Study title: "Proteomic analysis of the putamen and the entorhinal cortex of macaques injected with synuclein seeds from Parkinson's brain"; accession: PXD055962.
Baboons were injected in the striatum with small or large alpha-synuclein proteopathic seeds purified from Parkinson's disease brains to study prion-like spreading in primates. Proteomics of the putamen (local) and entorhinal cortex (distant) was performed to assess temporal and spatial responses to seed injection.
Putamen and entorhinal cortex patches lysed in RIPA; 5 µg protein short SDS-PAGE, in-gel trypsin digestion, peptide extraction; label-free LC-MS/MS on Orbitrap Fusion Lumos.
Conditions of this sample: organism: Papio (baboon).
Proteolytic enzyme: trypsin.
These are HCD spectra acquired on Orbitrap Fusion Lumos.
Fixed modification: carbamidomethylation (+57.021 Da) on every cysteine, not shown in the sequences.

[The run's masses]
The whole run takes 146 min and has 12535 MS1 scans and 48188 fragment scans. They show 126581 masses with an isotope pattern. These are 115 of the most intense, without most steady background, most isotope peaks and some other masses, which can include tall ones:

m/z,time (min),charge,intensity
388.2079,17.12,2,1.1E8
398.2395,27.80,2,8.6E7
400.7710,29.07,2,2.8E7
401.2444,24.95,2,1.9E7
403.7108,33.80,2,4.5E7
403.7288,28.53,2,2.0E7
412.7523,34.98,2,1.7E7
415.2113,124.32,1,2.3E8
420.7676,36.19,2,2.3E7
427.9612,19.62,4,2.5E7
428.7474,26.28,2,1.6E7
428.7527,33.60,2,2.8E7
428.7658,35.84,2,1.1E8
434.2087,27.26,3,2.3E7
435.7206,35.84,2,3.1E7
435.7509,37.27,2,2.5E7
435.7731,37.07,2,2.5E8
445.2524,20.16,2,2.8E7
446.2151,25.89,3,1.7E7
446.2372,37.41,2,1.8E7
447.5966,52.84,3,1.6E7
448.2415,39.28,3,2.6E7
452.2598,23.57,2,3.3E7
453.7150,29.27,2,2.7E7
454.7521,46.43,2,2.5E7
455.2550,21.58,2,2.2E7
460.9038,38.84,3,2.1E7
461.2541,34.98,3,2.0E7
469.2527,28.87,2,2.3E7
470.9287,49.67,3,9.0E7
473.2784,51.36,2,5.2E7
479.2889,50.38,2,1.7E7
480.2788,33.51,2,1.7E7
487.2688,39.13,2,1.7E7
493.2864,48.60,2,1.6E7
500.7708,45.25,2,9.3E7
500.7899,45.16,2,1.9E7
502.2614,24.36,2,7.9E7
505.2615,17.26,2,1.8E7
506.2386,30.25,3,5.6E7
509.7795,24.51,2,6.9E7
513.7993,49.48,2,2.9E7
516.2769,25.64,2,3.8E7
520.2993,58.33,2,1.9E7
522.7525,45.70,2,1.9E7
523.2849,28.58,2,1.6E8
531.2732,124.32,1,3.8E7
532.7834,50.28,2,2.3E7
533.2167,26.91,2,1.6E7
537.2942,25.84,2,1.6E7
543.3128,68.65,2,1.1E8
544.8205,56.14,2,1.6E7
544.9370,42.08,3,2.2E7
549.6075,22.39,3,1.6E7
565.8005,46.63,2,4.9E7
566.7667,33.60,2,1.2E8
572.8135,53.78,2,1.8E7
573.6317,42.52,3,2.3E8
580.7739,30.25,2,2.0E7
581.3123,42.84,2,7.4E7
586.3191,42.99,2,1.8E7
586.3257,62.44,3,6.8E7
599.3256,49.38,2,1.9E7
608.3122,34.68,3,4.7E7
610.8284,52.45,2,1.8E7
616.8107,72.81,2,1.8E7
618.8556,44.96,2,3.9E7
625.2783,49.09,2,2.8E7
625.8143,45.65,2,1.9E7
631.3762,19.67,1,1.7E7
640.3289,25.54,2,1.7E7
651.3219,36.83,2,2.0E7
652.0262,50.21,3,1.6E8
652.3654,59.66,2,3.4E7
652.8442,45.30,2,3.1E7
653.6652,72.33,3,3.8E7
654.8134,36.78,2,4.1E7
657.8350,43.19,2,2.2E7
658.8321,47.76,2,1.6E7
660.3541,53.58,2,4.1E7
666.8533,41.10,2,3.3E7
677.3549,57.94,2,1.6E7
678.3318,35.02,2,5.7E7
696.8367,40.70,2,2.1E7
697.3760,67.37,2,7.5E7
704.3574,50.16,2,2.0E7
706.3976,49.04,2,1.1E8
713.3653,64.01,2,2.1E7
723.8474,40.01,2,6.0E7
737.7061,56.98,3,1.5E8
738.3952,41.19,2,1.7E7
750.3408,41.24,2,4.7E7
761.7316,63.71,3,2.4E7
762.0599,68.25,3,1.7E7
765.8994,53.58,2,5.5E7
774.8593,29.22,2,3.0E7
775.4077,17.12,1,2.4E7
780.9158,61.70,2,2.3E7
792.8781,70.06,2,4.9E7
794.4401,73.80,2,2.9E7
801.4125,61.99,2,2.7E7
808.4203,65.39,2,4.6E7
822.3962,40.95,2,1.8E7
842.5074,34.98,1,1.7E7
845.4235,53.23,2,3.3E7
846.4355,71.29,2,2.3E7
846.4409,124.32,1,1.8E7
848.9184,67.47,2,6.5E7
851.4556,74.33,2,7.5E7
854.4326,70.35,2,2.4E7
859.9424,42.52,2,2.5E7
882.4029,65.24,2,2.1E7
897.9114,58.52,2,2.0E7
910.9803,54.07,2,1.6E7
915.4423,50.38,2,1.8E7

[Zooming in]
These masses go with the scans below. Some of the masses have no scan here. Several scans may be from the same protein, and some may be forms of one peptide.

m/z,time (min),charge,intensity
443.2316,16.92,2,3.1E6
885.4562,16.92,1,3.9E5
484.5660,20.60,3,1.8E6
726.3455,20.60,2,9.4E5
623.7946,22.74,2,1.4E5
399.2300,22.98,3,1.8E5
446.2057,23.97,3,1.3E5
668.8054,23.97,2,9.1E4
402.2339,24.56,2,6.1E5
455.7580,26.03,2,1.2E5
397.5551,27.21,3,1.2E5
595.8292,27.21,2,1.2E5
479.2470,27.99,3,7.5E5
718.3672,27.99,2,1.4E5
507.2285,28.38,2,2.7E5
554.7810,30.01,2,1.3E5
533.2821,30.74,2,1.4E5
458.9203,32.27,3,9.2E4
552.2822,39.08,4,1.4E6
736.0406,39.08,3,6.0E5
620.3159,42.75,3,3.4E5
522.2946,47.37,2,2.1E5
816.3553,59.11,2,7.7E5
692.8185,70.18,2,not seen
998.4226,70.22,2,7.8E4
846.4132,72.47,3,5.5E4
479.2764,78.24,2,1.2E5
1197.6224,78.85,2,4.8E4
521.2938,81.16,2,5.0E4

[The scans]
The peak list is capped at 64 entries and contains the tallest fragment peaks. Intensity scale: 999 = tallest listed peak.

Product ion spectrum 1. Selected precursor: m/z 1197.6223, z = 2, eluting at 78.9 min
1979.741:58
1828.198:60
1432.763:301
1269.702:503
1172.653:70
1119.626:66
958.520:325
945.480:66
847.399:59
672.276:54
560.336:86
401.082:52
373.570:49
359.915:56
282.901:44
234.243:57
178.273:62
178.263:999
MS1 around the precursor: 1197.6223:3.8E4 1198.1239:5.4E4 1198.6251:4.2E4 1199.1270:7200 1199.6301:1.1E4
Candidates, best first:
  LLSSAFDEVYPTLPSDVQTAIK - 60%
Fragment matches: 560.34 = y5; 958.52 = y9; 1172.65 = y11; 1269.70 = y12; 1432.76 = y13

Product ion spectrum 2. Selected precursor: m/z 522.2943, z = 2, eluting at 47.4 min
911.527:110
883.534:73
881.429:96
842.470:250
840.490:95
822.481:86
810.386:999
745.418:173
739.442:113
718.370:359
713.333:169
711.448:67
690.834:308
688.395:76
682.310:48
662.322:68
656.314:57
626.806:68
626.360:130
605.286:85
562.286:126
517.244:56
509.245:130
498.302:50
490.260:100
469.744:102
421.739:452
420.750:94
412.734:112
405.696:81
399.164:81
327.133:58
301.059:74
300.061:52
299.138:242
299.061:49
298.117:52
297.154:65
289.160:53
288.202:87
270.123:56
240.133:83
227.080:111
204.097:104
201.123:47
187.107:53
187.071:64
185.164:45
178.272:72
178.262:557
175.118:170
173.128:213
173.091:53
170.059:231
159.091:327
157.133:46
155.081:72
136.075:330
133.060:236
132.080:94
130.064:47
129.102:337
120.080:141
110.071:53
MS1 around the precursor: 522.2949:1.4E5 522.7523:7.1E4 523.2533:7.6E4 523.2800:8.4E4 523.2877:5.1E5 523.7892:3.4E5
Candidates, best first: none found

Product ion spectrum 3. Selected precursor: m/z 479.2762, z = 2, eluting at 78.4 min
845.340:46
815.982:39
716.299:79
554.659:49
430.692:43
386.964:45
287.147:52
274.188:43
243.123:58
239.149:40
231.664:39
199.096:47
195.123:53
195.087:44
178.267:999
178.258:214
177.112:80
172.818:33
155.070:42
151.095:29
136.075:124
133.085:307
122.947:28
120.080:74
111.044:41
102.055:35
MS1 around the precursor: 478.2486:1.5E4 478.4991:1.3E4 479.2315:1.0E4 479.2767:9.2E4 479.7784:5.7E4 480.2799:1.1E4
Candidates, best first:
  TNLNQIVR - 60%
Fragment matches: 274.19 = y2

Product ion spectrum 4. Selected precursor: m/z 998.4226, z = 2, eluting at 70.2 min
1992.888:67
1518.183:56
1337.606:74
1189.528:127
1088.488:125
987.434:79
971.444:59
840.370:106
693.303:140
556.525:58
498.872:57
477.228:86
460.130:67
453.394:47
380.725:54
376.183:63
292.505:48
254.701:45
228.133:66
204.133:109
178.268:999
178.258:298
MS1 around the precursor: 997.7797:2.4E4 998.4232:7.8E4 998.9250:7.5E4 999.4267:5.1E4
Candidates, best first:
  INDDDSFTTFFSETGN[Deamidated]GK - 98%
Fragment matches: 204.13 = y2; 228.13 = b2; 376.18 = y4; 460.13 = NDDD internal; 477.23 = y5; 693.30 = y7; 840.37 = y8; 987.43 = y9; 1088.49 = y10; 1189.53 = y11

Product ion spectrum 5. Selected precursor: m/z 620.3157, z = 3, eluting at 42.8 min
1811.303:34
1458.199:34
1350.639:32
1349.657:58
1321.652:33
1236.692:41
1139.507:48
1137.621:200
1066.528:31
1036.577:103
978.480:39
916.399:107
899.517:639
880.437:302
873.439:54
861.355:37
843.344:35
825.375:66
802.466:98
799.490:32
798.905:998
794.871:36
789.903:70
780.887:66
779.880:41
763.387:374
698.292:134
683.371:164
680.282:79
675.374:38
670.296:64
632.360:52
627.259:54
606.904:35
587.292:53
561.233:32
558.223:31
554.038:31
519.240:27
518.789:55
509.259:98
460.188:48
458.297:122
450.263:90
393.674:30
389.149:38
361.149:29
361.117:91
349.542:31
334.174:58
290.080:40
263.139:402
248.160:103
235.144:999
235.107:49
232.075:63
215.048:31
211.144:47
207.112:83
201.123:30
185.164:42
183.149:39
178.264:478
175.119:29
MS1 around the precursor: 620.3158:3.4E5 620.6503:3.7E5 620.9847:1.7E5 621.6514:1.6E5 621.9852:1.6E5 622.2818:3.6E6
Candidates, best first:
  VYACEVTHPGLSSPLTK - 99%
Fragment matches: 183.15 = PL-CO internal; 201.12 = VT internal; 207.11 = YA-CO internal; 211.14 = PL internal; 232.08 = AC internal; 235.11 = YA internal; 235.14 = a2; 248.16 = y2; 263.14 = b2; 290.08 = CE internal; 334.17 = b3; 361.12 = ACE internal; 389.15 = CEV internal; 450.26 = y9²⁺; 458.30 = y4; 460.19 = ACEV internal; 509.26 = y14³⁺; 518.79 = y10²⁺; 587.29 = y16³⁺; 632.36 = y6; 683.37 = y13²⁺; 763.39 = y14²⁺; 789.90 = y15-H2O²⁺; 798.91 = y15²⁺; 802.47 = y8; 880.44 = y16²⁺; 899.52 = y9; 1036.58 = y10; 1137.62 = y11; 1236.69 = y12

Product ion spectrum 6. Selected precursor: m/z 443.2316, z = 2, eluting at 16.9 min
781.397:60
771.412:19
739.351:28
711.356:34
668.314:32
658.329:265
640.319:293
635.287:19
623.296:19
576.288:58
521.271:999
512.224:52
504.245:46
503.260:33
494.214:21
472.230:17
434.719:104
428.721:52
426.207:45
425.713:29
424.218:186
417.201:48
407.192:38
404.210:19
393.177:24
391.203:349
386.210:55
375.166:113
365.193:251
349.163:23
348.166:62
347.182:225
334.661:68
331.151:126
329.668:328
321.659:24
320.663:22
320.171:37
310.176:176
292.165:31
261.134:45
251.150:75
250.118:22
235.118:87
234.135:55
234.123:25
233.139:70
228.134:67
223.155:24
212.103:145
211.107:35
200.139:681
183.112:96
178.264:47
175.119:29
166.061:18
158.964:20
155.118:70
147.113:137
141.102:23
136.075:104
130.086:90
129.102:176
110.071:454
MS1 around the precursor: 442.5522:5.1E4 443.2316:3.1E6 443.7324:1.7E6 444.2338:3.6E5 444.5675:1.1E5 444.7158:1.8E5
Candidates, best first:
  NLHPNYK - 99%
Fragment matches: 110.07 = immonium H; 129.10 = y1-H2O; 130.09 = y1-NH3; 136.08 = immonium Y; 147.11 = y1; 200.14 = a2; 211.11 = b2-NH3; 212.10 = PN internal; 223.16 = LH-CO internal; 228.13 = b2; 235.12 = HP internal; 251.15 = LH internal; 292.17 = y2-H2O; 310.18 = y2; 329.67 = y5²⁺; 347.18 = b3-H2O; 348.17 = b3-NH3; 349.16 = HPN internal; 365.19 = b3; 375.17 = PNY internal; 386.21 = y6²⁺; 407.19 = y3-NH3; 424.22 = y3; 434.72 = precursor-NH3²⁺; 503.26 = y4-H2O; 504.25 = y4-NH3; 512.22 = HPNY internal; 521.27 = y4; 576.29 = b5; 658.33 = y5; 711.36 = a6; 739.35 = b6; 771.41 = y6

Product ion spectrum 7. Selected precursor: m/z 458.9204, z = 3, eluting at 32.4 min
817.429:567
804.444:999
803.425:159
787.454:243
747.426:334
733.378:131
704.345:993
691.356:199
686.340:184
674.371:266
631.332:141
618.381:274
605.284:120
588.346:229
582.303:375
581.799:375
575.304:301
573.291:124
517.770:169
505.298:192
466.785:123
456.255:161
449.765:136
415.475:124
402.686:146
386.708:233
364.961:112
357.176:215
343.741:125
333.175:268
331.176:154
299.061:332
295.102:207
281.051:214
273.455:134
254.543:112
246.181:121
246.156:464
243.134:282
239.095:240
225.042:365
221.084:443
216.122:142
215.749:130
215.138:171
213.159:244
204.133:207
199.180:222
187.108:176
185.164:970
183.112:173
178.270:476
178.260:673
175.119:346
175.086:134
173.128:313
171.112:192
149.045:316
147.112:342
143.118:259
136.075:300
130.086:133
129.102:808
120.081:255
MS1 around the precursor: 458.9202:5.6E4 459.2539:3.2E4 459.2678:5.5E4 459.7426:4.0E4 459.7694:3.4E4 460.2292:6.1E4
Candidates, best first:
  LVQDAYLSRPGR - 65%
Fragment matches: 136.08 = immonium Y; 175.12 = y1; 185.16 = a2; 213.16 = b2; 517.77 = y9²⁺; 573.29 = y10-NH3²⁺; 581.80 = y10²⁺; 582.30 = y10²⁺+i; 631.33 = y11²⁺; 803.43 = b7

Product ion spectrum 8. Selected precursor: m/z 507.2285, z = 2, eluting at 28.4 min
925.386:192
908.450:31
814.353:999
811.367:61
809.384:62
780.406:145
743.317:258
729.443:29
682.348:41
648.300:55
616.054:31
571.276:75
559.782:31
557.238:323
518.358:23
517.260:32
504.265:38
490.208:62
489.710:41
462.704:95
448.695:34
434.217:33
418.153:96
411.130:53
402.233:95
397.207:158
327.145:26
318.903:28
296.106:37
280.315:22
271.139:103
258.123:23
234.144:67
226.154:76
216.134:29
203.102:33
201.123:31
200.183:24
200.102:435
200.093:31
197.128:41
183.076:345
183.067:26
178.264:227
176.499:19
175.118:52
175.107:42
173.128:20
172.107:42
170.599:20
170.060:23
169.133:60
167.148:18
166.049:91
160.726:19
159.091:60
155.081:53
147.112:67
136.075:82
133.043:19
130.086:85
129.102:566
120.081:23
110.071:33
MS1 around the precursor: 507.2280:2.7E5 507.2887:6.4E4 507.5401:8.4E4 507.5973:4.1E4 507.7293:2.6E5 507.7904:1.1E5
Candidates, best first:
  AQAWCYSK - 99%
Fragment matches: 129.10 = y1-H2O; 130.09 = y1-NH3; 133.04 = immonium C(cam); 136.08 = immonium Y; 147.11 = y1; 159.09 = immonium W; 172.11 = a2; 183.08 = b2-NH3; 200.10 = b2; 216.13 = y2-H2O; 234.14 = y2; 258.12 = AW internal; 271.14 = b3; 397.21 = y3; 411.13 = CYS internal; 418.15 = AWC internal; 462.70 = y7-H2O²⁺; 557.24 = y4; 743.32 = y5; 814.35 = y6; 925.39 = y7-NH3

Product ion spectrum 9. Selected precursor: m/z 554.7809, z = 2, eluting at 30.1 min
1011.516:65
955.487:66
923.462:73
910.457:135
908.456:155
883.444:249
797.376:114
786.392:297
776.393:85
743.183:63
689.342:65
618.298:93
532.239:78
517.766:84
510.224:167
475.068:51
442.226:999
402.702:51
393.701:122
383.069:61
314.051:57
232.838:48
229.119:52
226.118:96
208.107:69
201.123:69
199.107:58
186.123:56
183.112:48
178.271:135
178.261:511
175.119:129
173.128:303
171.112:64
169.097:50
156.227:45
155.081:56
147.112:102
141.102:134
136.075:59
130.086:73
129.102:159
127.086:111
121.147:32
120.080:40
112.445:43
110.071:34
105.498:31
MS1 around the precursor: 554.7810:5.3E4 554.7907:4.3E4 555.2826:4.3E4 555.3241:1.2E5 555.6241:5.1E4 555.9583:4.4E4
Candidates, best first:
  GPAPPAMPQSR - 99%
Fragment matches: 127.09 = a2; 141.10 = PA-CO internal; 155.08 = b2; 169.10 = PA internal; 175.12 = y1; 208.11 = b3-H2O; 226.12 = b3; 393.70 = y7²⁺; 442.23 = y8²⁺; 618.30 = y5; 689.34 = y6; 786.39 = y7; 883.44 = y8

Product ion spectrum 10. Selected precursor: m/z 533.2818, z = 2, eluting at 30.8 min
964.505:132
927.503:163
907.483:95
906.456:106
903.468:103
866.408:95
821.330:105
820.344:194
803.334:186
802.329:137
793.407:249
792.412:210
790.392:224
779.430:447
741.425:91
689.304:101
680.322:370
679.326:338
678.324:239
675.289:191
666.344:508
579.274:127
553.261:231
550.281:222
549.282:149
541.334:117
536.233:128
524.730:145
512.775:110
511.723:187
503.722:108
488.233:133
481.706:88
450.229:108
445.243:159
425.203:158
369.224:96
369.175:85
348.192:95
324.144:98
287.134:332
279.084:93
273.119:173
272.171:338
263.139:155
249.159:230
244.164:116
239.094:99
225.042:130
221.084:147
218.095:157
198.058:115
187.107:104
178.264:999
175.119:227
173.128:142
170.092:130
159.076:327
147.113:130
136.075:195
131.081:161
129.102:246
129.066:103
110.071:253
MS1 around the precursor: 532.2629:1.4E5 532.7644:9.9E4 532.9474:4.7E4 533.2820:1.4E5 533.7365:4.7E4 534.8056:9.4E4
Candidates, best first:
  TGQIIQYDK - 99%
Fragment matches: 129.10 = y1-H2O; 131.08 = a2; 136.08 = immonium Y; 147.11 = y1; 159.08 = b2; 287.13 = b3; 425.20 = y3; 445.24 = y7-H2O²⁺; 536.23 = y4-NH3; 553.26 = y4; 666.34 = y5; 779.43 = y6; 907.48 = y7; 964.51 = y8

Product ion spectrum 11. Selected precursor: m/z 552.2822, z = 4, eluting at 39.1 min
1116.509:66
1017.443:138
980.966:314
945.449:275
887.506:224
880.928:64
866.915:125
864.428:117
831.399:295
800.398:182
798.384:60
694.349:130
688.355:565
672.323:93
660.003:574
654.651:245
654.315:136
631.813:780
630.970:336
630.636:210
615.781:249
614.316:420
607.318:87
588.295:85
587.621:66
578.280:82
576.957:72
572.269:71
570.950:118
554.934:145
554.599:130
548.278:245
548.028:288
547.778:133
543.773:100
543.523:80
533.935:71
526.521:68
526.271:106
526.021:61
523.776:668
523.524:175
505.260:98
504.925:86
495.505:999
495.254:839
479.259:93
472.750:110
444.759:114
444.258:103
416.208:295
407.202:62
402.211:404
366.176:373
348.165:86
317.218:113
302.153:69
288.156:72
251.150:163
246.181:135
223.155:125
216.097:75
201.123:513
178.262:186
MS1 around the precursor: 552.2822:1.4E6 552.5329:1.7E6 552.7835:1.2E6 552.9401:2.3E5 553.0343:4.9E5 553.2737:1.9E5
Candidates, best first:
  DLHIQSHISETRDEVEAVK - 99%
Fragment matches: 201.12 = a2; 216.10 = QS internal; 223.16 = LH-CO internal; 246.18 = y2; 251.15 = LH internal; 317.22 = y3; 348.17 = b3-H2O; 366.18 = b3; 407.20 = b7-H2O²⁺; 416.21 = b7²⁺; 472.75 = b8²⁺; 479.26 = b4; 495.25 = y17⁴⁺; 495.51 = y17⁴⁺+i; 504.93 = y13³⁺; 505.26 = y13³⁺+i; 523.52 = y18⁴⁺; 523.78 = y9²⁺; 533.94 = y14³⁺; 547.78 = precursor-H2O⁴⁺; 548.03 = precursor-NH3⁴⁺; 548.28 = precursor-NH3⁴⁺+i; 554.60 = b14³⁺; 554.93 = b14³⁺+i; 572.27 = b10-NH3²⁺; 587.62 = b15³⁺; 588.30 = y10²⁺; 607.32 = b5; 614.32 = y16³⁺; 630.64 = b16³⁺; 630.97 = b16³⁺+i; 631.81 = y11²⁺; 654.32 = b17³⁺; 654.65 = b17³⁺+i; 660.00 = y17³⁺; 688.36 = y12²⁺; 694.35 = b6; 800.40 = y14²⁺; 864.43 = y15²⁺; 880.93 = b15²⁺; 945.45 = b16²⁺; 980.97 = b17²⁺

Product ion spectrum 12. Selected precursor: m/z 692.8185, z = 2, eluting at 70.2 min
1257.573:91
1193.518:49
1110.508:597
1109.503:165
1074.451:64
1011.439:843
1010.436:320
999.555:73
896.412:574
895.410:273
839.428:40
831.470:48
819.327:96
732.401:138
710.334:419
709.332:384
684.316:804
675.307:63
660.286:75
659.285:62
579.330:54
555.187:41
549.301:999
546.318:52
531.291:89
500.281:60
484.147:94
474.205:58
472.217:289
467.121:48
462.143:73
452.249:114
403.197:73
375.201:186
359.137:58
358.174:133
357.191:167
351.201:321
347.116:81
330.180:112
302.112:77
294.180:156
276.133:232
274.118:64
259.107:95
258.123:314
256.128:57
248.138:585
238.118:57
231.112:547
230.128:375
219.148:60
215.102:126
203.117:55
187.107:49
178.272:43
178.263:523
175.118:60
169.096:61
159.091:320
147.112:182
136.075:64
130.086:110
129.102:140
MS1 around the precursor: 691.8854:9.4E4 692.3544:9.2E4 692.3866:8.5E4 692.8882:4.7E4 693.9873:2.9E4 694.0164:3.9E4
Candidates, best first:
  QFVDWCPTGFK - 99%
Fragment matches: 129.10 = y1-H2O; 130.09 = y1-NH3; 147.11 = y1; 159.09 = immonium W; 187.11 = VD-CO internal; 215.10 = VD internal; 238.12 = PTG-H2O internal; 248.14 = a2; 256.13 = PTG internal; 258.12 = b2-H2O; 259.11 = b2-NH3; 274.12 = DW-CO internal; 276.13 = b2; 294.18 = y2; 302.11 = DW internal; 347.12 = WC internal; 351.20 = y3; 357.19 = b3-H2O; 358.17 = b3-NH3; 359.14 = CPT internal; 375.20 = b3; 403.20 = PTGF internal; 452.25 = y4; 462.14 = DWC internal; 472.22 = b4-H2O; 531.29 = y5-H2O; 549.30 = y5; 659.29 = b5-NH3; 709.33 = y6; 895.41 = y7; 1010.44 = y8; 1109.50 = y9

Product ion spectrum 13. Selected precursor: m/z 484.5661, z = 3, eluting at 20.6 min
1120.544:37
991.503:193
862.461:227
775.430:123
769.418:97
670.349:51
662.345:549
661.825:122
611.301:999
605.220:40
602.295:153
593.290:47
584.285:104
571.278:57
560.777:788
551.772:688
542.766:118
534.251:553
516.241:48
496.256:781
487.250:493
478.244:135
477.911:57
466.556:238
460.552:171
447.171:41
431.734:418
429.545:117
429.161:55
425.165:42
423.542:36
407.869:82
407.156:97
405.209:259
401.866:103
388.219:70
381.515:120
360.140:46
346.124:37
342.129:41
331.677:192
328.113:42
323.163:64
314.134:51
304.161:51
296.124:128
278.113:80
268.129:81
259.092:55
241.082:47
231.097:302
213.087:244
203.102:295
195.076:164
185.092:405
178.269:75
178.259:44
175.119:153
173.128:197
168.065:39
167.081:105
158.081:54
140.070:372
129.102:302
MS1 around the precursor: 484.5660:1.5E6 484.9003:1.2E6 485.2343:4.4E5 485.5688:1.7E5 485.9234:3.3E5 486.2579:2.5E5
Candidates, best first:
  ETTEESIKETER - 99%
Fragment matches: 175.12 = y1; 203.10 = a2; 213.09 = b2-H2O; 231.10 = b2; 241.08 = EE-H2O internal; 259.09 = EE internal; 304.16 = y2; 314.13 = b3-H2O; 323.16 = y5-NH3²⁺; 328.11 = EES-H2O internal; 331.68 = y5²⁺; 342.13 = TEE-H2O internal; 346.12 = EES internal; 360.14 = TEE internal; 388.22 = y6²⁺; 405.21 = y3; 407.87 = y10³⁺; 431.73 = y7²⁺; 447.17 = TEES internal; 487.25 = y8-H2O²⁺; 496.26 = y8²⁺; 516.24 = y4-H2O; 534.25 = y4; 551.77 = y9-H2O²⁺; 560.78 = y9²⁺; 602.30 = y10-H2O²⁺; 611.30 = y10²⁺; 661.83 = y11²⁺; 662.35 = y5; 775.43 = y6; 862.46 = y7; 991.50 = y8; 1120.54 = y9

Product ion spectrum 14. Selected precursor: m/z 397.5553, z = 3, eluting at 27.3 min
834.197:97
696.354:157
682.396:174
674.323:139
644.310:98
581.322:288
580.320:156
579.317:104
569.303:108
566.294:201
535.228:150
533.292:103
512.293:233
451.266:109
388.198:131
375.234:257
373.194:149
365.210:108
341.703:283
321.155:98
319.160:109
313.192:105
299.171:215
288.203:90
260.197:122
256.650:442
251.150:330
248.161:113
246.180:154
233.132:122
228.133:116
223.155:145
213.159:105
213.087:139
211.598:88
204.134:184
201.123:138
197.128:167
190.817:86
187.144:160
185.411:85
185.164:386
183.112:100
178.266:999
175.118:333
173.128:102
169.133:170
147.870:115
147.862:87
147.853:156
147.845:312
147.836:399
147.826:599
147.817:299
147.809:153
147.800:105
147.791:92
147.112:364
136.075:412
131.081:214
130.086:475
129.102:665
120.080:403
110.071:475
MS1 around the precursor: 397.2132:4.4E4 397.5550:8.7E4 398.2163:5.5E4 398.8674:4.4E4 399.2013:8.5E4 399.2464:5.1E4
Candidates, best first:
  GSLGPPGPPGLGGK - 90%
Fragment matches: 129.10 = y1-H2O; 130.09 = y1-NH3; 131.08 = y3²⁺; 147.11 = y1; 204.13 = y2; 313.19 = y7²⁺; 341.70 = y8²⁺; 566.29 = b7; 682.40 = y8

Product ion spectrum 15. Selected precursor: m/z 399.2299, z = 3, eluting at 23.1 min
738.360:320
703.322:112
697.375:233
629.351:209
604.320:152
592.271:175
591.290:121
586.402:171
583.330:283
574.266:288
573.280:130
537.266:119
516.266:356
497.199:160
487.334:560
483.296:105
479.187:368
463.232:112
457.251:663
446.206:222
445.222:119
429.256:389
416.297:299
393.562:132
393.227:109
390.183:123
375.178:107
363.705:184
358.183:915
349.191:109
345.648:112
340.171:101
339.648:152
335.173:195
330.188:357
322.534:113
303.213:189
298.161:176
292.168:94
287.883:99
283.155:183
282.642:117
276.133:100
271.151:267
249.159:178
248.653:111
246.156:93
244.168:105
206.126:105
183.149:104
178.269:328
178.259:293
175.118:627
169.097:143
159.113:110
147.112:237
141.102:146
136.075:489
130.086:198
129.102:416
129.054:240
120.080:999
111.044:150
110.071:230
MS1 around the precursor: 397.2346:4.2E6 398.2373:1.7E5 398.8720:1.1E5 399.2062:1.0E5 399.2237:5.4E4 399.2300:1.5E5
Candidates, best first:
  ETHEIVALKR - 99%
Fragment matches: 110.07 = immonium H; 175.12 = y1; 244.17 = y4²⁺; 303.21 = y2; 322.53 = y8³⁺; 393.23 = precursor-H2O³⁺; 393.56 = precursor-H2O³⁺+i; 416.30 = y3; 479.19 = b4-H2O; 483.30 = y8²⁺; 487.33 = y4; 497.20 = b4; 586.40 = y5; 592.27 = b5-H2O

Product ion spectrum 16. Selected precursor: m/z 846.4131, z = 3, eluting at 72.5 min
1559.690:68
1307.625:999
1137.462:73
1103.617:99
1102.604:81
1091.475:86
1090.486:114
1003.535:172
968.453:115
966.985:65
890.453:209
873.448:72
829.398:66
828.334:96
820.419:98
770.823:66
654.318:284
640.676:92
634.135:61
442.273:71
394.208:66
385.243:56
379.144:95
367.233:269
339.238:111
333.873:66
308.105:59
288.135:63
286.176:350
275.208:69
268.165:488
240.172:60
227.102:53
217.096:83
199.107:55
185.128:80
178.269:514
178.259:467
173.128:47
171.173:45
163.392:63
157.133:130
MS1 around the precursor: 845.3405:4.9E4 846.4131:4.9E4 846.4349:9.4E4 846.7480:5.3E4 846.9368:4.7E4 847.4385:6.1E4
Candidates, best first:
  FCALNWEEQSAVVLATVDNDKK - 90%
Fragment matches: 275.21 = y2; 308.11 = b2; 379.14 = b3; 873.45 = y16²⁺; 890.45 = y8; 1003.54 = y9; 1102.60 = y10
Further peaks fit a co-eluting peptide: ALTVPELTQQMFDAK (2+), giving 185.13 = b2; 286.18 = b3; 385.24 = b4; 968.45 = y8; 1307.63 = y11

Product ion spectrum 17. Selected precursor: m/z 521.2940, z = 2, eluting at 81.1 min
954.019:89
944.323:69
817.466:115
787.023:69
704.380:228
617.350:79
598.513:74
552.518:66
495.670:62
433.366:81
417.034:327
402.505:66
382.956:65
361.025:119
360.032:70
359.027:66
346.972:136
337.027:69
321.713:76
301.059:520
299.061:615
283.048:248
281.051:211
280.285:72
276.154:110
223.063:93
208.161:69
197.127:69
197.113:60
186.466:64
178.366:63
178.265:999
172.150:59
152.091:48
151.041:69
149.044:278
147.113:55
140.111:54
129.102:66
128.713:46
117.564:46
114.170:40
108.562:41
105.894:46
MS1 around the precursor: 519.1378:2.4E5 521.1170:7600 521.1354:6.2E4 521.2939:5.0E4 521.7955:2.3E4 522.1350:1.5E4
Candidates, best first:
  [Gln->pyro-Glu]-QLLSDLIEK - 90%
Fragment matches: 129.10 = y1-H2O; 147.11 = y1; 197.13 = a2; 276.15 = y2; 617.35 = y5; 704.38 = y6; 817.47 = y7

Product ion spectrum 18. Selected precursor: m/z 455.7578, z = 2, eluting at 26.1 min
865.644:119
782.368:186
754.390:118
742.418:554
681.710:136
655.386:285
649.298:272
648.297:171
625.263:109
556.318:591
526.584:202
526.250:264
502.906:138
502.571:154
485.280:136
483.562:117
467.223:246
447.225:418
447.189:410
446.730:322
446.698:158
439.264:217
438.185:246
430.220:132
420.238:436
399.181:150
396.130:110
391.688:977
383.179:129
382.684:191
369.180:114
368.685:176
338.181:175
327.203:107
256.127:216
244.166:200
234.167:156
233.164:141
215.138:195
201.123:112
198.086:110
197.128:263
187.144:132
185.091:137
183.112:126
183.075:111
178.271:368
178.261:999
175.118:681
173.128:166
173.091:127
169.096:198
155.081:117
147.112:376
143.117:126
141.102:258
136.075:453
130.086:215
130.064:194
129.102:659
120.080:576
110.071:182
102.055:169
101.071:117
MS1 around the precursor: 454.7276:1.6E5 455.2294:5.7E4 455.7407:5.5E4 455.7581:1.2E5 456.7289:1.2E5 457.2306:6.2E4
Candidates, best first:
  APSVANPVR - 99%
Fragment matches: 141.10 = a2; 169.10 = b2; 175.12 = y1; 256.13 = b3; 420.24 = y8²⁺; 485.28 = y4; 556.32 = y5; 655.39 = y6; 742.42 = y7

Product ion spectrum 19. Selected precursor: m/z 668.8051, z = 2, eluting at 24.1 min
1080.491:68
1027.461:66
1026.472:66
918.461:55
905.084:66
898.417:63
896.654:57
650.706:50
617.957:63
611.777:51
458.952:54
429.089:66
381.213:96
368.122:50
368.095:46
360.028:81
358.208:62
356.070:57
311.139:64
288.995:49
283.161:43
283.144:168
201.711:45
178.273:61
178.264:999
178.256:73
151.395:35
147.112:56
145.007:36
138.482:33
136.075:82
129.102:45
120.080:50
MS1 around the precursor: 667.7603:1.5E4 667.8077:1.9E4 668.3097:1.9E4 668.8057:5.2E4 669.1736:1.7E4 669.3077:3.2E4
Candidates, best first:
  YFQDEEYKSK - 90%
Fragment matches: 120.08 = immonium F; 129.10 = y1-H2O; 136.08 = immonium Y; 147.11 = y1; 283.14 = a2; 311.14 = b2; 898.42 = y7; 1026.47 = y8

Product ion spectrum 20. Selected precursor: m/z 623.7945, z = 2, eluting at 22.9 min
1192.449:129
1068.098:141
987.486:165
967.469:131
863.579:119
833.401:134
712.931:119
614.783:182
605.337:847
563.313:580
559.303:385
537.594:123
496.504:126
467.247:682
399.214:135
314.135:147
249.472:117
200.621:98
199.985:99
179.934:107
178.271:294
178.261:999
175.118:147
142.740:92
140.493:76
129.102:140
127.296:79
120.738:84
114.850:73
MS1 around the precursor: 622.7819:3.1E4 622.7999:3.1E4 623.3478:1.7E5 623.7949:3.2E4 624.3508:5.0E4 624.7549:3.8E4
Candidates, best first: no confident match

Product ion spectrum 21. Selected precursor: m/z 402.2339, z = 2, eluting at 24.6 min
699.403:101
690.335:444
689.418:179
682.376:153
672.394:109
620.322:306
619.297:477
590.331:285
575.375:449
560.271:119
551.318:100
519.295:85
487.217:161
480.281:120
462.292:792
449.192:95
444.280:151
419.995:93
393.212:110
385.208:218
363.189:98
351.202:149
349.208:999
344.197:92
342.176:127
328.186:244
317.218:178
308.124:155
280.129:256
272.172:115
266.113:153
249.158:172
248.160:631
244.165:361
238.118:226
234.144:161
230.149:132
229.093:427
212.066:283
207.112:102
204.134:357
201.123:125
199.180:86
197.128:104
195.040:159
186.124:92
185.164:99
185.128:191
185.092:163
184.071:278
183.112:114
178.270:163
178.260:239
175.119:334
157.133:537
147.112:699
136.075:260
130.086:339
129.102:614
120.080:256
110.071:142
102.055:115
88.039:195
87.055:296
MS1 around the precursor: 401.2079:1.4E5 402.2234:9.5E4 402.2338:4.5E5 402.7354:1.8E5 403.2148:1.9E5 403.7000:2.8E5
Candidates, best first:
  NNLLTTK - 99%
Fragment matches: 87.06 = a1; 129.10 = y1-H2O; 130.09 = y1-NH3; 147.11 = y1; 212.07 = b2-NH3; 229.09 = b2; 230.15 = y2-H2O; 248.16 = y2; 342.18 = b3; 349.21 = y3; 444.28 = y4-H2O; 462.29 = y4; 575.38 = y5; 672.39 = y6-NH3; 689.42 = y6

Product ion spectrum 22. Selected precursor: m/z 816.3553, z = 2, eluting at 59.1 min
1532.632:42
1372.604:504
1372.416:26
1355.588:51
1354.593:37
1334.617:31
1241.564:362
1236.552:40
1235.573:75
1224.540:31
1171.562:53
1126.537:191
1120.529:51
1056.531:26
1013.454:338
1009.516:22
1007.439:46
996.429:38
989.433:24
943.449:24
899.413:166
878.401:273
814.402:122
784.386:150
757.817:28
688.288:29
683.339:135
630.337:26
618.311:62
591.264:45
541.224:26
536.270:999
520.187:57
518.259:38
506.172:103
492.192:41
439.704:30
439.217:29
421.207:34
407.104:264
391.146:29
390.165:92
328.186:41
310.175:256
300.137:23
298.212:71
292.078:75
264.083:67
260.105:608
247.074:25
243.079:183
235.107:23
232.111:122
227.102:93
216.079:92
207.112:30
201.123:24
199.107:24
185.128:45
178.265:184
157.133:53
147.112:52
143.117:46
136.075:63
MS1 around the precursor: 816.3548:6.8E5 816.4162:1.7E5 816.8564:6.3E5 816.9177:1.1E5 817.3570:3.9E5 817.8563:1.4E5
Candidates, best first:
  VCMDLNDTFPEYK - 99%
Fragment matches: 136.08 = immonium Y; 147.11 = y1; 199.11 = PE-CO internal; 227.10 = PE internal; 232.11 = a2; 247.07 = MD internal; 260.11 = b2; 264.08 = CM-CO internal; 292.08 = CM internal; 310.18 = y2; 390.17 = PEY internal; 391.15 = b3; 407.10 = CMD internal; 421.21 = y3-H2O; 439.22 = y3; 506.17 = b4; 518.26 = y4-H2O; 520.19 = CMDL internal; 536.27 = y4; 683.34 = y5; 757.82 = y12-H2O²⁺; 784.39 = y6; 899.41 = y7; 996.43 = y8-NH3; 1013.45 = y8; 1126.54 = y9; 1224.54 = y10-NH3; 1241.56 = y10; 1354.59 = y11-H2O; 1355.59 = y11-NH3; 1372.60 = y11; 1532.63 = y12
Further peaks fit a co-eluting peptide: AILVDLEPGTM[Oxidation]DSVR (2+), giving 185.13 = b2; 298.21 = b3; 878.40 = y8; 1007.44 = y9; 1120.53 = y10; 1334.62 = y12

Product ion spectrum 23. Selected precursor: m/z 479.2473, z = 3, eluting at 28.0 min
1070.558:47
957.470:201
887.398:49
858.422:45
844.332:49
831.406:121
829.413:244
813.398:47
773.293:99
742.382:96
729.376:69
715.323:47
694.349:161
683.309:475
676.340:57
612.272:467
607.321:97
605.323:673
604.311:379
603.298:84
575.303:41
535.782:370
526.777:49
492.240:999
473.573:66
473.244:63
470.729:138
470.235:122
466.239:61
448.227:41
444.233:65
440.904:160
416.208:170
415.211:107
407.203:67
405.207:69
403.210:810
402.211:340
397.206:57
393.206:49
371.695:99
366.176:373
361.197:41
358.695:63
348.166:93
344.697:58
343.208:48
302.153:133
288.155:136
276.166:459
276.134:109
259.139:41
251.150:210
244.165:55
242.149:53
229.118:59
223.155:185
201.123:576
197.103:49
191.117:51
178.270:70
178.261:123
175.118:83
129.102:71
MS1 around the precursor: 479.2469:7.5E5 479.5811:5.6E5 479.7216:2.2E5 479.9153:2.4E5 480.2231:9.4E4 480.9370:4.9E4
Compared with scan 11, the neutral mass is about 770.38 Da lighter. Recurring here: scan 11's b3, b5, b6 and b7²⁺. Moved by the same mass, divided by the ion's charge: that scan's y14²⁺ to 415.21 (y7²⁺ here), y17³⁺ to 403.21 (y10³⁺ here).
Candidates, best first:
  DLHIQSHISETR - 99%
Fragment matches: 175.12 = y1; 201.12 = a2; 223.16 = LH-CO internal; 229.12 = b2; 242.15 = IQ internal; 251.15 = LH internal; 259.14 = y2-NH3; 276.17 = y2; 348.17 = b3-H2O; 366.18 = b3; 371.70 = y6²⁺; 403.21 = y10³⁺; 405.21 = y3; 407.20 = b7-H2O²⁺; 415.21 = y7²⁺; 416.21 = b7²⁺; 440.90 = y11³⁺; 466.24 = HIQS internal; 470.24 = y8-H2O²⁺; 470.73 = y8-NH3²⁺; 473.24 = precursor-H2O³⁺; 473.57 = precursor-NH3³⁺; 492.24 = y4; 526.78 = y9-H2O²⁺; 535.78 = y9²⁺; 604.31 = y10²⁺; 605.32 = y5; 607.32 = b5; 676.34 = b6-H2O; 694.35 = b6; 742.38 = y6; 813.40 = b7-H2O; 829.41 = y7; 831.41 = b7; 957.47 = y8; 1070.56 = y9

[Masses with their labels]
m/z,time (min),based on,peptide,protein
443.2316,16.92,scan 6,NLHPNYK,GDA
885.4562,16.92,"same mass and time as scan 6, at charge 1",NLHPNYK,GDA
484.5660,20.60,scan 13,ETTEESIKETER,GDA
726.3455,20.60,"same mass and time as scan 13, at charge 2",ETTEESIKETER,GDA
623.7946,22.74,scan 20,unknown,-
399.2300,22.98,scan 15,ETHEIVALKR,CDK5
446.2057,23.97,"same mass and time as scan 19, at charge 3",YFQDEEYKSK,SV2B
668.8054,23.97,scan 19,YFQDEEYKSK,SV2B
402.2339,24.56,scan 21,NNLLTTK,GDA
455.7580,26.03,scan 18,APSVANPVR,PLXNA1
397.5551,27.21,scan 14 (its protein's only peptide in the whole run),GSLGPPGPPGLGGK,Collagen type IX alpha 3 chain (A0A096NN97) (rests on one peptide)
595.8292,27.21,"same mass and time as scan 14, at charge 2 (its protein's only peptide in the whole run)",GSLGPPGPPGLGGK,Collagen type IX alpha 3 chain (A0A096NN97) (rests on one peptide)
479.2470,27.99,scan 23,DLHIQSHISETR,GDA
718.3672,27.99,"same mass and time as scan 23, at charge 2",DLHIQSHISETR,GDA
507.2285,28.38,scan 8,AQAWCYSK,RAB7A
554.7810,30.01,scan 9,GPAPPAMPQSR,SPTBN2
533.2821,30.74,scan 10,TGQIIQYDK,HERC4
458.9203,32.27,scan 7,LVQDAYLSRPGR (uncertain),"PLXNA1, if the peptide is right"
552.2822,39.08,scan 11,DLHIQSHISETRDEVEAVK,GDA
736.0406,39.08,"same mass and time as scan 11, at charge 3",DLHIQSHISETRDEVEAVK,GDA
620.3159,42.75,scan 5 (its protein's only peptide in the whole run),VYACEVTHPGLSSPLTK,IGKC (rests on one peptide)
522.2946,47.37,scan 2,unknown,-
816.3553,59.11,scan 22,VCMDLNDTFPEYK,GDA
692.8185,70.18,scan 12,QFVDWCPTGFK,Tubulin alpha chain (A0A096P3B3)
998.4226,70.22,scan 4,INDDDSFTTFFSETGN[Deamidated]GK,a variant or close relative of Tubulin alpha chain (A0A096P3B3)
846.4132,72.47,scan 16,FCALNWEEQSAVVLATVDNDKK,RGN
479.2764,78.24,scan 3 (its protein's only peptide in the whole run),TNLNQIVR (uncertain),"RP1, if the peptide is right (rests on one peptide)"
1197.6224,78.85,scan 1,LLSSAFDEVYPTLPSDVQTAIK (uncertain),"IPO5, if the peptide is right"
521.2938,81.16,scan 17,[Gln->pyro-Glu]-QLLSDLIEK,PLXNA1

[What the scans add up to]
- Scans 4 and 12: 2 peptides of Tubulin alpha chain (A0A096P3B3, Papio anubis) or of its close relatives.
- Scans 6, 11, 13, 21, 22 and 23: 6 peptides of Guanine deaminase (GDA, A0A096P1R9, Papio anubis). These scans cover residues 169-193, 234-259 and 268-274 of its 472 residues.
- Scans 17 and 18: 2 peptides of Plexin-A1 (PLXNA1, A0A8I5R683, Papio anubis). These scans cover residues 1320-1328 and 1624-1632 of its 2110 residues. Scan 7 may belong here too.